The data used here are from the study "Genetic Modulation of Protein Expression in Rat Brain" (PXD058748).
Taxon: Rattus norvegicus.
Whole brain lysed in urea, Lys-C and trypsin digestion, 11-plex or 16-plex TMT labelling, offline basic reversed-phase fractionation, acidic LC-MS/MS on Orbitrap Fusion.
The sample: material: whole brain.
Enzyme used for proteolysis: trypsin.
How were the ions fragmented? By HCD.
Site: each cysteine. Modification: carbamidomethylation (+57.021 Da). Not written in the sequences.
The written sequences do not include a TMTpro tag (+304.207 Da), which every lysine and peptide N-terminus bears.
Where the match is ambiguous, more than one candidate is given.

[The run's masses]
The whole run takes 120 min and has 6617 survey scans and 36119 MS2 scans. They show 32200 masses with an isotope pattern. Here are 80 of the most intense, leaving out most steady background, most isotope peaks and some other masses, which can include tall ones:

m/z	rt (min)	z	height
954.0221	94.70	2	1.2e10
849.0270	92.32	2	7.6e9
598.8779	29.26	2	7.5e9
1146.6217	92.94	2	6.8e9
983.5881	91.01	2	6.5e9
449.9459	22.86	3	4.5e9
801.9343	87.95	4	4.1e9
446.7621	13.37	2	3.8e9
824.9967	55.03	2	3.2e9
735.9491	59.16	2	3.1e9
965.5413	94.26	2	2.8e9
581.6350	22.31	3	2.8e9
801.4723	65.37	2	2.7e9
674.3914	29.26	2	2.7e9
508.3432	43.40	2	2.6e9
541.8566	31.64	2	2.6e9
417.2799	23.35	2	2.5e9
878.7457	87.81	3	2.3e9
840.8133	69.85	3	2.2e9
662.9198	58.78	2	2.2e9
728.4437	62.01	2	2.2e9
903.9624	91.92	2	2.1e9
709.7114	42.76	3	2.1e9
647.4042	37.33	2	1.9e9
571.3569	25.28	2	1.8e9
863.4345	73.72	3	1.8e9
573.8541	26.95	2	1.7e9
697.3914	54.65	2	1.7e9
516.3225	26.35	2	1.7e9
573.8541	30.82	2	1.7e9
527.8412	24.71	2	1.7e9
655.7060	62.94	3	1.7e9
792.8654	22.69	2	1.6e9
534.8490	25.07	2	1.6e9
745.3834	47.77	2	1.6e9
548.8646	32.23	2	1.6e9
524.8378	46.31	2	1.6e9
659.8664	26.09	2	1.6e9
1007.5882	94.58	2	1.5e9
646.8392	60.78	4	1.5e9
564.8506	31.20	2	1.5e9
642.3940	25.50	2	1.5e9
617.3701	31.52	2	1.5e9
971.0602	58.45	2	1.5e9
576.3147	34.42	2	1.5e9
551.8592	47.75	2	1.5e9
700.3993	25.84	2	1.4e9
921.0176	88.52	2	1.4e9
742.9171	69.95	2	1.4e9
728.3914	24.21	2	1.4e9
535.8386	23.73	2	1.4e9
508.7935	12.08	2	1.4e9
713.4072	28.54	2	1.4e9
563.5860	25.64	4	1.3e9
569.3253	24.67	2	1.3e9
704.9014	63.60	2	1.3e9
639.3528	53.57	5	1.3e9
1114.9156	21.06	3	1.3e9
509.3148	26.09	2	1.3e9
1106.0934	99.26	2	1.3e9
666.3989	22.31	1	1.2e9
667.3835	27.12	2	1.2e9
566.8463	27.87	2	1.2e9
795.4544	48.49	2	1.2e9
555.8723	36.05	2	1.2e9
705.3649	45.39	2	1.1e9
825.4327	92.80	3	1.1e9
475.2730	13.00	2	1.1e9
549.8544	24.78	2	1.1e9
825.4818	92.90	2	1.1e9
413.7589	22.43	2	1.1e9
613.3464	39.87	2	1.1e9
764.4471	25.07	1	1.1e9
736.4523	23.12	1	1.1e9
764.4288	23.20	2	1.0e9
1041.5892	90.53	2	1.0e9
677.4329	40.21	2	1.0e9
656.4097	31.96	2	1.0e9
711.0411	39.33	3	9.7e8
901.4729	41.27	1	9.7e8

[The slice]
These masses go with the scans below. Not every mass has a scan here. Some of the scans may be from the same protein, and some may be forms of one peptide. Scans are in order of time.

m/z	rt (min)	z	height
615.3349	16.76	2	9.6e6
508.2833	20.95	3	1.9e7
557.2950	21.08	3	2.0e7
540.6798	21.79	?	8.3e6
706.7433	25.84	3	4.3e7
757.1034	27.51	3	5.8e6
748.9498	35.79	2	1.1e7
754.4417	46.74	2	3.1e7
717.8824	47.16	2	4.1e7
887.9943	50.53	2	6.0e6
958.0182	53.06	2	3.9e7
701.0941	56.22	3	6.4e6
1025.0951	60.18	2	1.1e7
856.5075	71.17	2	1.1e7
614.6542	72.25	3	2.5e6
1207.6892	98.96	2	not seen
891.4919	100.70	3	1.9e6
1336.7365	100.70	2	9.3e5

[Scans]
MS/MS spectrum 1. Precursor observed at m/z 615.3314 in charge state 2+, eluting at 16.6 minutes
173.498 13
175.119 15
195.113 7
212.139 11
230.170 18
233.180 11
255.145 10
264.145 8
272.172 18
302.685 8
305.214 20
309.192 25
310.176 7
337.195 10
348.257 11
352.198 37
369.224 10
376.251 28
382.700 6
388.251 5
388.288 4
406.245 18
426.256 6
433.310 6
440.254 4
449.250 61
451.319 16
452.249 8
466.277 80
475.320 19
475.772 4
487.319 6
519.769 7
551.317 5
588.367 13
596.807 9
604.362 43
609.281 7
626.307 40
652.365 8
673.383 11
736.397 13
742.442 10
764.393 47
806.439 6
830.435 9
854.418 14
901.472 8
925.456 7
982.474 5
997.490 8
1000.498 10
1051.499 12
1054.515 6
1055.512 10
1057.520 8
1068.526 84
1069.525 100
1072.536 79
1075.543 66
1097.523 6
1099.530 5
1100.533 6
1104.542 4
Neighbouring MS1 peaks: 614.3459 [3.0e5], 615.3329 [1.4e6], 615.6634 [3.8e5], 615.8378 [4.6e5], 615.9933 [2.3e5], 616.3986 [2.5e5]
Ions assigned:
- 175.119: y1
- 255.145: y2-NH3
- 272.172: y2
- 305.214: intact tag
- 348.257: a1
- 352.198: y3-NH3
- 369.224: y3
- 376.251: b1
- 449.250: y4-NH3
- 466.277: y4
- 475.320: b2
- 604.362: b3
- 609.281: y5-NH3
- 626.307: y5
- 736.397: a4
- 764.393: b4
- 854.418: y7
Candidates: {"AVECPPPR": "probable, 90%"}

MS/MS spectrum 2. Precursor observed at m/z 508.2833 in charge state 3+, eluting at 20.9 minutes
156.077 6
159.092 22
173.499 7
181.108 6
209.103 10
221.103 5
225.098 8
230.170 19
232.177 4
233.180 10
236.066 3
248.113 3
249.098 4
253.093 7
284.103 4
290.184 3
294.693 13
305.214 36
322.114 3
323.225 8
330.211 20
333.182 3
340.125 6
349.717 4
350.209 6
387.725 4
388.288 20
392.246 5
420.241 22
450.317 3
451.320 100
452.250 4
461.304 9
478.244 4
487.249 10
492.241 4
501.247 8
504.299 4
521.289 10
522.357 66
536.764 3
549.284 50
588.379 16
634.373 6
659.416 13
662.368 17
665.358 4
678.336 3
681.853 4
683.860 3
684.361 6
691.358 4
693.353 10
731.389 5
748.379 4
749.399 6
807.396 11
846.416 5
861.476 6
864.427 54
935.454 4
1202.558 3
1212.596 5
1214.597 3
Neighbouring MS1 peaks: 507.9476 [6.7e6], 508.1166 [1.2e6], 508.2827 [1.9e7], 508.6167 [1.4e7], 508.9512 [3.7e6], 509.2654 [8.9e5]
Ions assigned:
- 181.108: internal HA-CO
- 209.103: internal HA
- 225.098: internal DH-CO
- 253.093: internal DH
- 305.214: intact tag
- 322.114: internal SDH-H2O
- 330.211: y3^2
- 340.125: internal SDH
- 387.725: y4^2
- 392.246: a1
- 420.241: b1
- 451.320: y1
- 492.241: b6-H2O^2
- 501.247: b6^2
- 521.289: a2
- 522.357: y2
- 536.764: b7^2
- 549.284: b2
- 634.373: a3
- 659.416: y3
- 662.368: b3
- 731.389: b4-H2O
- 749.399: b4
- 846.416: b5-H2O
- 861.476: y5
- 864.427: b5
Candidates: {"DEISDHAK": "confident, 99%"}

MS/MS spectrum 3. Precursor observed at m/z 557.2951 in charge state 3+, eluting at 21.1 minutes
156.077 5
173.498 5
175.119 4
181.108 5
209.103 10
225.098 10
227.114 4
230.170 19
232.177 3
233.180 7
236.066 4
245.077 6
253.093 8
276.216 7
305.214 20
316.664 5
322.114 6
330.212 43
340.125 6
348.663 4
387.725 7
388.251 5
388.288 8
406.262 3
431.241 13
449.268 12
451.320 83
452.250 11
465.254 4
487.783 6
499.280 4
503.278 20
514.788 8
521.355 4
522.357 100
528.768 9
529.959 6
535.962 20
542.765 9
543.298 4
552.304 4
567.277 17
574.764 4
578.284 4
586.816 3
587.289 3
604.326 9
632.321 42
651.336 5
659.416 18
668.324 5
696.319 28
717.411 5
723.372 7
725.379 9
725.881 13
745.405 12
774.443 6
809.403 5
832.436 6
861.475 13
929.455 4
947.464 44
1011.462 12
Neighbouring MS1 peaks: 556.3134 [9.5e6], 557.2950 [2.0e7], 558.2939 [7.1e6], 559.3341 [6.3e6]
Compared with scan 2, the neutral mass is about 147.04 Da heavier. Recurring here: that scan's y1, y2, y3, y3^2, y4^2 and y5. Shifted by that mass, divided by the ion's charge: that scan's b1 to 567.277 (b2 here), b2 to 696.319 (b3 here), b3 to 809.403 (b4 here), b5 to 1011.462 (b6 here), b6^2 to 574.764 (b7^2 here).
Ions assigned:
- 181.108: internal HA-CO
- 209.103: internal HA
- 225.098: internal DH-CO
- 245.077: internal DE
- 253.093: internal DH
- 305.214: intact tag
- 322.114: internal SDH-H2O
- 330.212: y3^2
- 340.125: internal SDH
- 387.725: y4^2
- 431.241: y5^2
- 451.320: y1
- 452.250: b1
- 487.783: y6^2
- 503.278: b2-CH4SO
- 522.357: y2
- 535.962: precursor-CH4SO^3
- 543.298: y7-H2O^2
- 552.304: y7^2
- 567.277: b2
- 574.764: b7^2
- 632.321: b3-CH4SO
- 659.416: y3
- 668.324: a3
- 696.319: b3
- 745.405: b4-CH4SO
- 774.443: y4
- 809.403: b4
- 832.436: b5-CH4SO
- 861.475: y5
- 947.464: b6-CH4SO
- 1011.462: b6
Candidates: {"M(ox)DEISDHAK": "confident, 99%"}

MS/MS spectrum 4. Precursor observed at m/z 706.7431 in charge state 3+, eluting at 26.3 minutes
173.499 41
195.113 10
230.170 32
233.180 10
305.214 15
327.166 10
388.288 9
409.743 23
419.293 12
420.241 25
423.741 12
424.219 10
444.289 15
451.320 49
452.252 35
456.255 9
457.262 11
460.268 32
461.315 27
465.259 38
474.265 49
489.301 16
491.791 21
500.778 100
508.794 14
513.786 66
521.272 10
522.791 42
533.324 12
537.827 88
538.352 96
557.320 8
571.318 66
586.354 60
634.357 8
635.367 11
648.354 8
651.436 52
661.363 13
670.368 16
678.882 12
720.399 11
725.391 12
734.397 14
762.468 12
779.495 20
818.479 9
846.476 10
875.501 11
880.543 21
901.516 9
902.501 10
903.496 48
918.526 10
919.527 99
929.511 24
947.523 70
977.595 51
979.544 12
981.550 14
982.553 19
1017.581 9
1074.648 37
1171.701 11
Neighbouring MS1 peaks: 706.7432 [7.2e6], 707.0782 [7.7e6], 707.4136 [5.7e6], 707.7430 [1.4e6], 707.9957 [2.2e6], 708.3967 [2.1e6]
Ions assigned:
- 195.113: internal PP
- 305.214: intact tag
- 327.166: internal PTQ
- 423.741: b5^2
- 424.219: internal PPTQ
- 451.320: y1
- 461.315: b1
- 465.259: b6-H2O^2
- 474.265: b6^2
- 489.301: y6^2
- 513.786: b7-H2O^2
- 521.272: internal PPPTQ
- 522.791: b7^2
- 537.827: y7^2
- 538.352: y2
- 571.318: b8^2
- 586.354: y8^2
- 634.357: internal PPPTQL
- 651.436: y3
- 661.363: b10-H2O^2
- 670.368: b10^2
- 725.391: b11-H2O^2
- 734.397: b11^2
- 762.468: y4-NH3
- 779.495: y4
- 818.479: a5
- 846.476: b5
- 880.543: y5
- 919.527: a6
- 929.511: b6-H2O
- 947.523: b6
- 977.595: y6
- 1074.648: y7
- 1171.701: y8
Candidates: {"RPSNSTPPPTQLSK": "confident, 99%"}

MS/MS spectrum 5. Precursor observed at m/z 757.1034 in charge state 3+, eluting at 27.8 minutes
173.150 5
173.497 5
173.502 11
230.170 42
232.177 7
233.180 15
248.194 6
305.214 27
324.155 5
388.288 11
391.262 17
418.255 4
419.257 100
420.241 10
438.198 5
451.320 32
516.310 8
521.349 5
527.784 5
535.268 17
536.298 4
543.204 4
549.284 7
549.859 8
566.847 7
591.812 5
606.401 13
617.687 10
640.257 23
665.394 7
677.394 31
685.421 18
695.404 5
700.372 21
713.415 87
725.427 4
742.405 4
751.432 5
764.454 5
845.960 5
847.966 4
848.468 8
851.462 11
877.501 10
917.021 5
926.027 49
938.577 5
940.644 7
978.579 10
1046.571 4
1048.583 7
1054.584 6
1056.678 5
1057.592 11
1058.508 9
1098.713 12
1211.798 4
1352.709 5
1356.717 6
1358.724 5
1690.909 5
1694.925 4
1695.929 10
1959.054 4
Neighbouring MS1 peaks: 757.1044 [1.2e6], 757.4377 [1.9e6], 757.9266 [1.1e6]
Ions assigned:
- 305.214: intact tag
- 324.155: internal PPE
- 391.262: a1
- 419.257: b1
- 438.198: internal PPEN
- 451.320: y1
- 516.310: b2
- 521.349: y4^2
- 543.204: internal PENSD
- 549.859: y5^2
- 606.401: y6^2
- 617.687: y12^3
- 640.257: internal PPENSD
- 742.405: b4
- 751.432: precursor-NH3^3
- 764.454: y9^2
- 877.501: y11^2
- 917.021: y12-H2O^2
- 926.027: y12^2
- 940.644: y3
- 1058.508: b7
- 1098.713: y5
- 1211.798: y6
Candidates: {"NPPENSDIGTGKK": "confident, 99%"}

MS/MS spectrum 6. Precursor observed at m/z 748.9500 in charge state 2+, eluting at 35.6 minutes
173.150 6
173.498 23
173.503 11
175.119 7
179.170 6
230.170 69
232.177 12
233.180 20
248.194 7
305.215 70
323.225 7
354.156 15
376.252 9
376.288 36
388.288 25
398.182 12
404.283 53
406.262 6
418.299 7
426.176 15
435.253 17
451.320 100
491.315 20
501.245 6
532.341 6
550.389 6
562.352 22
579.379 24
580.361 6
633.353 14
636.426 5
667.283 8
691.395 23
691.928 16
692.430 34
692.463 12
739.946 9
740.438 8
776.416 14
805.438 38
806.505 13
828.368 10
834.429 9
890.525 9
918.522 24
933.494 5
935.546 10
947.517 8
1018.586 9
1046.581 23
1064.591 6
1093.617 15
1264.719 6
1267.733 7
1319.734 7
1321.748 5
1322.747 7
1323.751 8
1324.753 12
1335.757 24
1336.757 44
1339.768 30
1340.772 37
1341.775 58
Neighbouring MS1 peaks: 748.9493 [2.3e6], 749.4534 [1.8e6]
Ions assigned:
- 305.215: intact tag
- 376.288: a1
- 404.283: b1
- 451.320: y1
- 491.315: b2
- 562.352: b3
- 579.379: y2
- 691.395: b4
- 692.463: y3
- 739.946: precursor-H2O^2
- 740.438: precursor-NH3^2
- 805.438: b5
- 806.505: y4
- 890.525: a6
- 918.522: b6
- 935.546: y5
- 1018.586: a7
- 1046.581: b7
- 1093.617: y7
Candidates: {"VSAENLQK": "confident, 99%"}

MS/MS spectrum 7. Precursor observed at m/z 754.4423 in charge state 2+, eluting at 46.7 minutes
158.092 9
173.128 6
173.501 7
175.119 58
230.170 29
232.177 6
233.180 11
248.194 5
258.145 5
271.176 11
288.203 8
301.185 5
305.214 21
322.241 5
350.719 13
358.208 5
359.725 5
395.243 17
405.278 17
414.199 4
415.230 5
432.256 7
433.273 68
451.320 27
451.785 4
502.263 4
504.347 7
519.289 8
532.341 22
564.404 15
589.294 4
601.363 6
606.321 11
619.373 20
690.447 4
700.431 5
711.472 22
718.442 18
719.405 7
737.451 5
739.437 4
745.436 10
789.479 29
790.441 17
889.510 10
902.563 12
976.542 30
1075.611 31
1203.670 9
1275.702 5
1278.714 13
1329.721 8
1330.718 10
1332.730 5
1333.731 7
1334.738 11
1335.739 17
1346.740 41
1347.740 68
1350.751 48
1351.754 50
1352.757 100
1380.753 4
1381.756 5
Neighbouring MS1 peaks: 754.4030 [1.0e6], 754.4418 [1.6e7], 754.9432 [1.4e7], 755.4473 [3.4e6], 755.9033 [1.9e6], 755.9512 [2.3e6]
Ions assigned:
- 158.092: y1-NH3
- 175.119: y1
- 258.145: internal SVA
- 271.176: y2-NH3
- 288.203: y2
- 305.214: intact tag
- 358.208: y3-NH3
- 405.278: a1
- 415.230: y4-NH3
- 432.256: y4
- 433.273: b1
- 502.263: y5-NH3
- 504.347: a2
- 519.289: y5
- 532.341: b2
- 589.294: y6-NH3
- 601.363: b3-H2O
- 606.321: y6
- 619.373: b3
- 690.447: a4
- 700.431: b4-H2O
- 718.442: b4
- 719.405: y7
- 745.436: precursor-H2O^2
- 789.479: b5
- 790.441: y8
- 889.510: y9
- 902.563: b6
- 976.542: y10
- 1075.611: y11
Candidates: {"QVSVALSSGSIR": "confident, 99%"}

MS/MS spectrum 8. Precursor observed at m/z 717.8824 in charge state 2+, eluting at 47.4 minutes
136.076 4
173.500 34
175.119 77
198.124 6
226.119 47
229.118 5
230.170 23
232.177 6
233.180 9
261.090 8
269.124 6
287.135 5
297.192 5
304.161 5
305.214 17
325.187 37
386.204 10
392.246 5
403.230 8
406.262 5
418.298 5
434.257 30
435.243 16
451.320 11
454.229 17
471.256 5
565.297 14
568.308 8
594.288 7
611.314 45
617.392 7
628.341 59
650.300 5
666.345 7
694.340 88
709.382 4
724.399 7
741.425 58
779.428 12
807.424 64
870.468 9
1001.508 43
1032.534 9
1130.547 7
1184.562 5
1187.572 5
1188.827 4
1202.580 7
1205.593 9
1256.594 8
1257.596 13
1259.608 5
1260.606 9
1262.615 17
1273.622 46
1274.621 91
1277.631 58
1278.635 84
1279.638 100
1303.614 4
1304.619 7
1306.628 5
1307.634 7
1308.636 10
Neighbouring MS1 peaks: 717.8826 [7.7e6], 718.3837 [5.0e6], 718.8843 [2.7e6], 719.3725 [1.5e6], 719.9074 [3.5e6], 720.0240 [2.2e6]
Ions assigned:
- 175.119: y1
- 198.124: internal PQ-CO
- 226.119: internal PQ
- 229.118: internal VE
- 261.090: internal ME
- 287.135: y2-NH3
- 304.161: y2
- 305.214: intact tag
- 325.187: internal PQV
- 386.204: y3-NH3
- 403.230: y3
- 406.262: a1
- 434.257: b1
- 454.229: internal PQVE
- 565.297: b2
- 611.314: y5-NH3
- 628.341: y5
- 666.345: a3
- 694.340: b3
- 724.399: y6-NH3
- 741.425: y6
- 779.428: a4
- 807.424: b4
- 870.468: y7
- 1001.508: y8
- 1032.534: b6
Candidates: {"EMEIPQVER": "confident, 99%"}

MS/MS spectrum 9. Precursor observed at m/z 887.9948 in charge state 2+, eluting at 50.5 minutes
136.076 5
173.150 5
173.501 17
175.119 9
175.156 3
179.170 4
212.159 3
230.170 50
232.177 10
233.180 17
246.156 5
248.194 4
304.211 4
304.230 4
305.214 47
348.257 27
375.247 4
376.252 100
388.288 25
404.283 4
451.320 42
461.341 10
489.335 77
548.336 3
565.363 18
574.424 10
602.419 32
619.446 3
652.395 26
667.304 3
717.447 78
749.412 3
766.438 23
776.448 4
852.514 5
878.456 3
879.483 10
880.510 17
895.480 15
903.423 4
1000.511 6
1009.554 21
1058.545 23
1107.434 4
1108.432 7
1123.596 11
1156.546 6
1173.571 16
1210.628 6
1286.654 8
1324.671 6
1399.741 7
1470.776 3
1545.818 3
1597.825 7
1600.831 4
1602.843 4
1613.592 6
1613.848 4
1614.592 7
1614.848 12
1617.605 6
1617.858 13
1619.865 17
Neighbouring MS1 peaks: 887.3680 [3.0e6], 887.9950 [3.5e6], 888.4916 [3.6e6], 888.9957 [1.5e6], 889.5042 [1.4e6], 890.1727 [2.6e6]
Ions assigned:
- 136.076: imm Y
- 305.214: intact tag
- 348.257: a1
- 376.252: b1
- 451.320: y1
- 461.341: a2
- 489.335: b2
- 548.336: y2-NH3
- 565.363: y2
- 574.424: a3
- 602.419: b3
- 652.395: y3
- 717.447: b4
- 749.412: y4-NH3
- 766.438: y4
- 852.514: a5
- 878.456: y5-NH3
- 879.483: precursor-NH3^2
- 880.510: b5
- 895.480: y5
- 1009.554: b6
- 1058.545: y6
- 1123.596: b7
- 1156.546: y7-NH3
- 1173.571: y7
- 1210.628: b8
- 1286.654: y8
- 1324.671: b9
- 1399.741: y9
Candidates: {"ALIDYENSNK": "confident, 99%"}

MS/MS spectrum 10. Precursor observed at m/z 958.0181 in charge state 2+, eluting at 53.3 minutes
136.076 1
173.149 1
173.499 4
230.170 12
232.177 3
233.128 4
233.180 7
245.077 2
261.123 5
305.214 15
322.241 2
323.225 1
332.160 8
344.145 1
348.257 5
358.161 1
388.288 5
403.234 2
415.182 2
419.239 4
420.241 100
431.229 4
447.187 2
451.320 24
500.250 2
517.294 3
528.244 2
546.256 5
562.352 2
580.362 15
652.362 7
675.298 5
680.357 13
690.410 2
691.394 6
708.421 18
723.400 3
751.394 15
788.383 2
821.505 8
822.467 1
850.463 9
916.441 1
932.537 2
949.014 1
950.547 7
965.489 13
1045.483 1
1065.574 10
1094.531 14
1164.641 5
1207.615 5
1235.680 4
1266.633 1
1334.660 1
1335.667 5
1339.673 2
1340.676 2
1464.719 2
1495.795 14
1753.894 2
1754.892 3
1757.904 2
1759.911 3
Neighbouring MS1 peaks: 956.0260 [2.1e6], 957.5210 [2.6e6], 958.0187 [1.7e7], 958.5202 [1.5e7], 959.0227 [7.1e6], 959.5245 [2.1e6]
Ions assigned:
- 136.076: imm Y
- 233.128: internal PY-CO
- 245.077: internal DE
- 261.123: internal PY
- 305.214: intact tag
- 332.160: internal PYA
- 344.145: internal VDE
- 358.161: internal DEI
- 415.182: internal AVDE
- 420.241: b1
- 431.229: internal PYAV
- 451.320: y1
- 517.294: b2
- 546.256: internal PYAVD
- 562.352: y2-H2O
- 580.362: y2
- 652.362: a3
- 675.298: internal PYAVDE
- 680.357: b3
- 690.410: y3-H2O
- 691.394: y3-NH3
- 708.421: y3
- 723.400: a4
- 751.394: b4
- 821.505: y4
- 822.467: a5
- 850.463: b5
- 932.537: y5-H2O
- 949.014: precursor-H2O^2
- 950.547: y5
- 965.489: b6
- 1065.574: y6
- 1094.531: b7
- 1164.641: y7
- 1207.615: b8
- 1235.680: y8
- 1335.667: b9
- 1464.719: b10
- 1495.795: y10
Candidates: {"DPYAVDEIQEK": "confident, 99%"}

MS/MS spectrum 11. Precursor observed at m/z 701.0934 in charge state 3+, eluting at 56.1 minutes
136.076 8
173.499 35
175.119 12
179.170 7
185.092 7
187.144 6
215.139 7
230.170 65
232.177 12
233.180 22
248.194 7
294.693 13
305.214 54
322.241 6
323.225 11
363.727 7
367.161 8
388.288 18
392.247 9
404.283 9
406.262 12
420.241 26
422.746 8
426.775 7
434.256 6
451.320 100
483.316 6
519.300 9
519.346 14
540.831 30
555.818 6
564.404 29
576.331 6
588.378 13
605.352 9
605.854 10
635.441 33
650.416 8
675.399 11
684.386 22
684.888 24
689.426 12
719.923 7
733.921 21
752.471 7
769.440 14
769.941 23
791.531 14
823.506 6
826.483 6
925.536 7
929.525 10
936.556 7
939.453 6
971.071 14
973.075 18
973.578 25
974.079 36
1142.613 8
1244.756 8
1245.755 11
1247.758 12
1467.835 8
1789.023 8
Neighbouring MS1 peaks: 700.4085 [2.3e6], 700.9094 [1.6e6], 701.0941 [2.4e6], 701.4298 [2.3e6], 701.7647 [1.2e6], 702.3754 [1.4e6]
Ions assigned:
- 305.214: intact tag
- 392.247: a1
- 420.241: b1
- 426.775: b2^2
- 451.320: y1
- 483.316: b3^2
- 540.831: b4^2
- 564.404: y2
- 605.352: b5^2
- 605.854: b5^2 iso1
- 635.441: y3
- 684.386: b7^2
- 684.888: b7^2 iso1
- 733.921: b8^2
- 769.440: b9^2
- 769.941: b9^2 iso1
- 791.531: y5
Candidates: {"DKLDETGVALK": "confident, 99%"}

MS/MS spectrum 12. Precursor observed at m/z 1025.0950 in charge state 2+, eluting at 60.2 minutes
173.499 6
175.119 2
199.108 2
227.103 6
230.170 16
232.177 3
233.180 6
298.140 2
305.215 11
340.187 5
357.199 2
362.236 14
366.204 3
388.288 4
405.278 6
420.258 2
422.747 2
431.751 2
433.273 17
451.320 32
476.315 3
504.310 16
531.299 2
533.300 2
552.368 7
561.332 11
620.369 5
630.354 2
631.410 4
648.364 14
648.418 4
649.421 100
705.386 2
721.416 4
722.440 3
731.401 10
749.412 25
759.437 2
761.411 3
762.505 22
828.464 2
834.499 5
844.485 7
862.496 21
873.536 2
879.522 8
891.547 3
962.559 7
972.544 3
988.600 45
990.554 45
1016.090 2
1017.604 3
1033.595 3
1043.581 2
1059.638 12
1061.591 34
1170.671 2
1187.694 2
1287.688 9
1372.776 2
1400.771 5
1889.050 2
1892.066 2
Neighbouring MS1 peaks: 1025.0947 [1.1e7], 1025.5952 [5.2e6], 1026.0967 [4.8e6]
Ions assigned:
- 199.108: internal PT
- 227.103: internal PE
- 298.140: internal APE
- 305.215: intact tag
- 340.187: internal PEL
- 362.236: b1
- 405.278: a2
- 433.273: b2
- 451.320: y1
- 476.315: a3
- 504.310: b3
- 552.368: y2
- 561.332: b4
- 620.369: a5
- 630.354: b5-H2O
- 631.410: y3-H2O
- 648.364: b5
- 649.421: y3
- 721.416: a6
- 731.401: b6-H2O
- 749.412: b6
- 762.505: y4
- 834.499: a7
- 844.485: y14^2
- 862.496: b7
- 873.536: y5-H2O
- 891.547: y5
- 962.559: a8
- 972.544: b8-H2O
- 988.600: y6
- 990.554: b8
- 1016.090: precursor-H2O^2
- 1033.595: a9
- 1043.581: b9-H2O
- 1059.638: y7
- 1061.591: b9
- 1170.671: y8-NH3
- 1187.694: y8
- 1287.688: b11
- 1372.776: a12
- 1400.771: b12
Candidates: {"GAAGSTLQAPELPTK": "confident, 99%"}

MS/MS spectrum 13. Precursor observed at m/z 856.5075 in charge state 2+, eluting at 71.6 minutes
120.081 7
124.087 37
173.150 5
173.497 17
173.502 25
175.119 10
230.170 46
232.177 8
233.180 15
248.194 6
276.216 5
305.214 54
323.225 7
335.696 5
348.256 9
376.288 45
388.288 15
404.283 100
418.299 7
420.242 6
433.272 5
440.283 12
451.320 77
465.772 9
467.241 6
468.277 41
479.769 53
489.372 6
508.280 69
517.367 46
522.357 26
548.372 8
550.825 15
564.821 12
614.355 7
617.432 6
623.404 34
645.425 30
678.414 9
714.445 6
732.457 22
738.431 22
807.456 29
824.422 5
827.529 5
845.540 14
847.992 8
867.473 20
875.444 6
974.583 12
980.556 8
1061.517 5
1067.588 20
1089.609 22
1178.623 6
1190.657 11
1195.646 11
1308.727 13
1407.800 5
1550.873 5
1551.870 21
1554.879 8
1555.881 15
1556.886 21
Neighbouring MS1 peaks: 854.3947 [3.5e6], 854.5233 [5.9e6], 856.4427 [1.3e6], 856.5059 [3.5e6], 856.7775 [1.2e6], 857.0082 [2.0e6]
Ions assigned:
- 305.214: intact tag
- 376.288: a1
- 404.283: b1
- 451.320: y1
- 489.372: a2
- 517.367: b2
- 522.357: y2
- 617.432: a3
- 623.404: y3
- 645.425: b3
- 714.445: b4-H2O
- 732.457: b4
- 738.431: y4
- 827.529: b5-H2O
- 845.540: b5
- 847.992: precursor-NH3^2
- 867.473: y5
- 974.583: b6
- 980.556: y6
- 1067.588: y7
- 1089.609: b7
- 1178.623: y8-NH3
- 1190.657: b8
- 1195.646: y8
- 1308.727: y9
Candidates: {"VIQSLEDTAK": "confident, 99%"}

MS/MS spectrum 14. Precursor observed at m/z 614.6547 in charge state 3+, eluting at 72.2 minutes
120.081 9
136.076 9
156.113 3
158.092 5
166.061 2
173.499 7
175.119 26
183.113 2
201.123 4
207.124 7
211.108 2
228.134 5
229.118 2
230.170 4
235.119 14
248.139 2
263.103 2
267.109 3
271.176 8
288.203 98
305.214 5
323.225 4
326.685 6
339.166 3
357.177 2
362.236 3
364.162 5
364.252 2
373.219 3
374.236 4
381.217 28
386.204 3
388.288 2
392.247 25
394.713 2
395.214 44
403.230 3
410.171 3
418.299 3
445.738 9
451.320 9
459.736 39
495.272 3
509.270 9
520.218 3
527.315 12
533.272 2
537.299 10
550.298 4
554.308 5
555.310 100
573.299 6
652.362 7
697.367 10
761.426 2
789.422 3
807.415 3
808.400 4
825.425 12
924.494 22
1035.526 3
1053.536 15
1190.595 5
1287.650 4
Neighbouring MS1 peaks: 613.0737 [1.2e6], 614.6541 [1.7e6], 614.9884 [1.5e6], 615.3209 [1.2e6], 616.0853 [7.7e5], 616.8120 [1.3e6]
Ions assigned:
- 120.081: imm F
- 136.076: imm Y
- 158.092: y1-NH3
- 175.119: y1
- 201.123: internal EV-CO
- 207.124: internal PH-CO
- 211.108: internal EV-H2O
- 228.134: internal VQ
- 229.118: internal EV
- 235.119: internal PH
- 263.103: internal FD
- 267.109: internal HE
- 271.176: y2-NH3
- 288.203: y2
- 305.214: intact tag
- 339.166: internal EVQ-H2O
- 357.177: internal EVQ
- 364.162: internal PHE
- 364.252: a1
- 386.204: y3-NH3
- 392.247: b1
- 395.214: b4^2
- 403.230: y3
- 410.171: internal FFD
- 459.736: b5^2
- 509.270: b6^2
- 527.315: a2
- 533.272: y4-NH3
- 537.299: b2-H2O
- 550.298: y4
- 555.310: b2
- 573.299: b7^2
- 652.362: b3
- 697.367: y5
- 761.426: a4
- 789.422: b4
- 807.415: y6-H2O
- 808.400: y6-NH3
- 825.425: y6
- 924.494: y7
- 1035.526: y8-H2O
- 1053.536: y8
- 1190.595: y9
- 1287.650: y10
Candidates: {"SYPHEVQFFDLR": "confident, 99%"}

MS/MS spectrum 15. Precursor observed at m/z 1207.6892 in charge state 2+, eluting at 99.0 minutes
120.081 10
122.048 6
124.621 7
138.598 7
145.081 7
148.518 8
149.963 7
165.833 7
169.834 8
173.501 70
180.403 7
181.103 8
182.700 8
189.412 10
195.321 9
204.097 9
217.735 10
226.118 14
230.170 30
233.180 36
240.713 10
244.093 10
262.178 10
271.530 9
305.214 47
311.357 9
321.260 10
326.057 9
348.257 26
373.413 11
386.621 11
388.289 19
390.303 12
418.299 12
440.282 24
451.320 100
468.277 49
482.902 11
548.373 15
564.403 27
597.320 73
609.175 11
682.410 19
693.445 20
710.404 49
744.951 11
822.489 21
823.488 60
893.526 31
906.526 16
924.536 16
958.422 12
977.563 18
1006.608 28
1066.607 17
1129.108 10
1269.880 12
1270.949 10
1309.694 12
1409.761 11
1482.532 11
Ions assigned:
- 244.093: internal NE
- 305.214: intact tag
- 440.282: a1
- 451.320: y1
- 468.277: b1
- 564.403: y2
- 597.320: b2
- 682.410: a3
- 693.445: y3
- 710.404: b3
- 822.489: y4
- 823.488: b4
- 893.526: y5
- 906.526: b5-H2O
- 924.536: b5
- 977.563: b6-H2O
- 1006.608: y6
- 1066.607: b7
- 1309.694: b9
Candidates: {"YELLTAANEVIAEEIK": "confident, 99%"}

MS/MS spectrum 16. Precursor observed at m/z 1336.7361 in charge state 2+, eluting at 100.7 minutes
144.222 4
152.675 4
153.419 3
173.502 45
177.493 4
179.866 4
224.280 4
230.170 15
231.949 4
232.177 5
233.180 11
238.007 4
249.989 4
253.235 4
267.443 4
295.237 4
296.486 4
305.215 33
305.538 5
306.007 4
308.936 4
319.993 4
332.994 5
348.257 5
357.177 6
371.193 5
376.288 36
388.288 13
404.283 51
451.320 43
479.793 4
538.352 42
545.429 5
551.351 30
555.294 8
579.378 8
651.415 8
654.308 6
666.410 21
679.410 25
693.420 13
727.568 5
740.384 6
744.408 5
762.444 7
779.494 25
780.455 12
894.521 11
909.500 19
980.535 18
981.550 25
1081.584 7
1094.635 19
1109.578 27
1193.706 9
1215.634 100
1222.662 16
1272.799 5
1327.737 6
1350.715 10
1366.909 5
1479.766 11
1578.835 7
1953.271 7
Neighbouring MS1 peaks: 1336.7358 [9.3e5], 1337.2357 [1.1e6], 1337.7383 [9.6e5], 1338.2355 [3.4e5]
Ions assigned:
- 305.215: intact tag
- 357.177: internal QEV
- 371.193: internal ELQ
- 376.288: a1
- 404.283: b1
- 451.320: y1
- 538.352: y2
- 551.351: b2
- 651.415: a3
- 666.410: y3
- 679.410: b3
- 762.444: b4-H2O
- 779.494: y4
- 780.455: b4
- 894.521: y5
- 909.500: b5
- 980.535: b6
- 981.550: y6
- 1081.584: a7
- 1094.635: y7
- 1109.578: b7
- 1193.706: y8
- 1222.662: b8
- 1327.737: precursor-H2O^2
- 1350.715: b9
- 1479.766: b10
- 1578.835: b11
Candidates: {"VFQTEAELQEVISDLQSK": "confident, 99%"}

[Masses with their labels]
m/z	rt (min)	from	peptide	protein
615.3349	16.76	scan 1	AVECPPPR	Kars1
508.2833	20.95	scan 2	DEISDHAK	Eif5
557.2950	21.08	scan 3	M(ox)DEISDHAK	Eif5
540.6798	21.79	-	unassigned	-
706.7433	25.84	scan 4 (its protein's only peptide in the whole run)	RPSNSTPPPTQLSK	Ppp2r5d (rests on one peptide)
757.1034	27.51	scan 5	NPPENSDIGTGKK	Eif5
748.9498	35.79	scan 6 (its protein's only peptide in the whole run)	VSAENLQK	Diaph1 (rests on one peptide)
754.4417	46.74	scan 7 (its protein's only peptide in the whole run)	QVSVALSSGSIR	Nudcd3 (rests on one peptide)
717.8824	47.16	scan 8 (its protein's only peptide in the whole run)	EMEIPQVER	Mfsd6 (rests on one peptide)
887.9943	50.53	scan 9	ALIDYENSNK	Snx5
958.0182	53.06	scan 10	DPYAVDEIQEK	Vcan
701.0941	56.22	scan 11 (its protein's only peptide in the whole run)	DKLDETGVALK	Top2b (rests on one peptide)
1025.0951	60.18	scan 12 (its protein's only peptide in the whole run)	GAAGSTLQAPELPTK	Tyrosine-protein kinase (Q2PYT3) (rests on one peptide)
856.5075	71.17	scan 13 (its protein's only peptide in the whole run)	VIQSLEDTAK	Tbc1d9b (rests on one peptide)
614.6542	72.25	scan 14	SYPHEVQFFDLR	Ric8a
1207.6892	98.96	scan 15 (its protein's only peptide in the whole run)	YELLTAANEVIAEEIK	Gtf2h3 (rests on one peptide)
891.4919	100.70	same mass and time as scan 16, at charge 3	VFQTEAELQEVISDLQSK	Rad50
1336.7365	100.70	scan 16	VFQTEAELQEVISDLQSK	Rad50

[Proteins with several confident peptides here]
- Scans 2, 3 and 5: 3 peptides of Eukaryotic translation initiation factor 5 (Eif5, Q07205). These scans cover residues 144-156 and 214-222 of its 429 residues.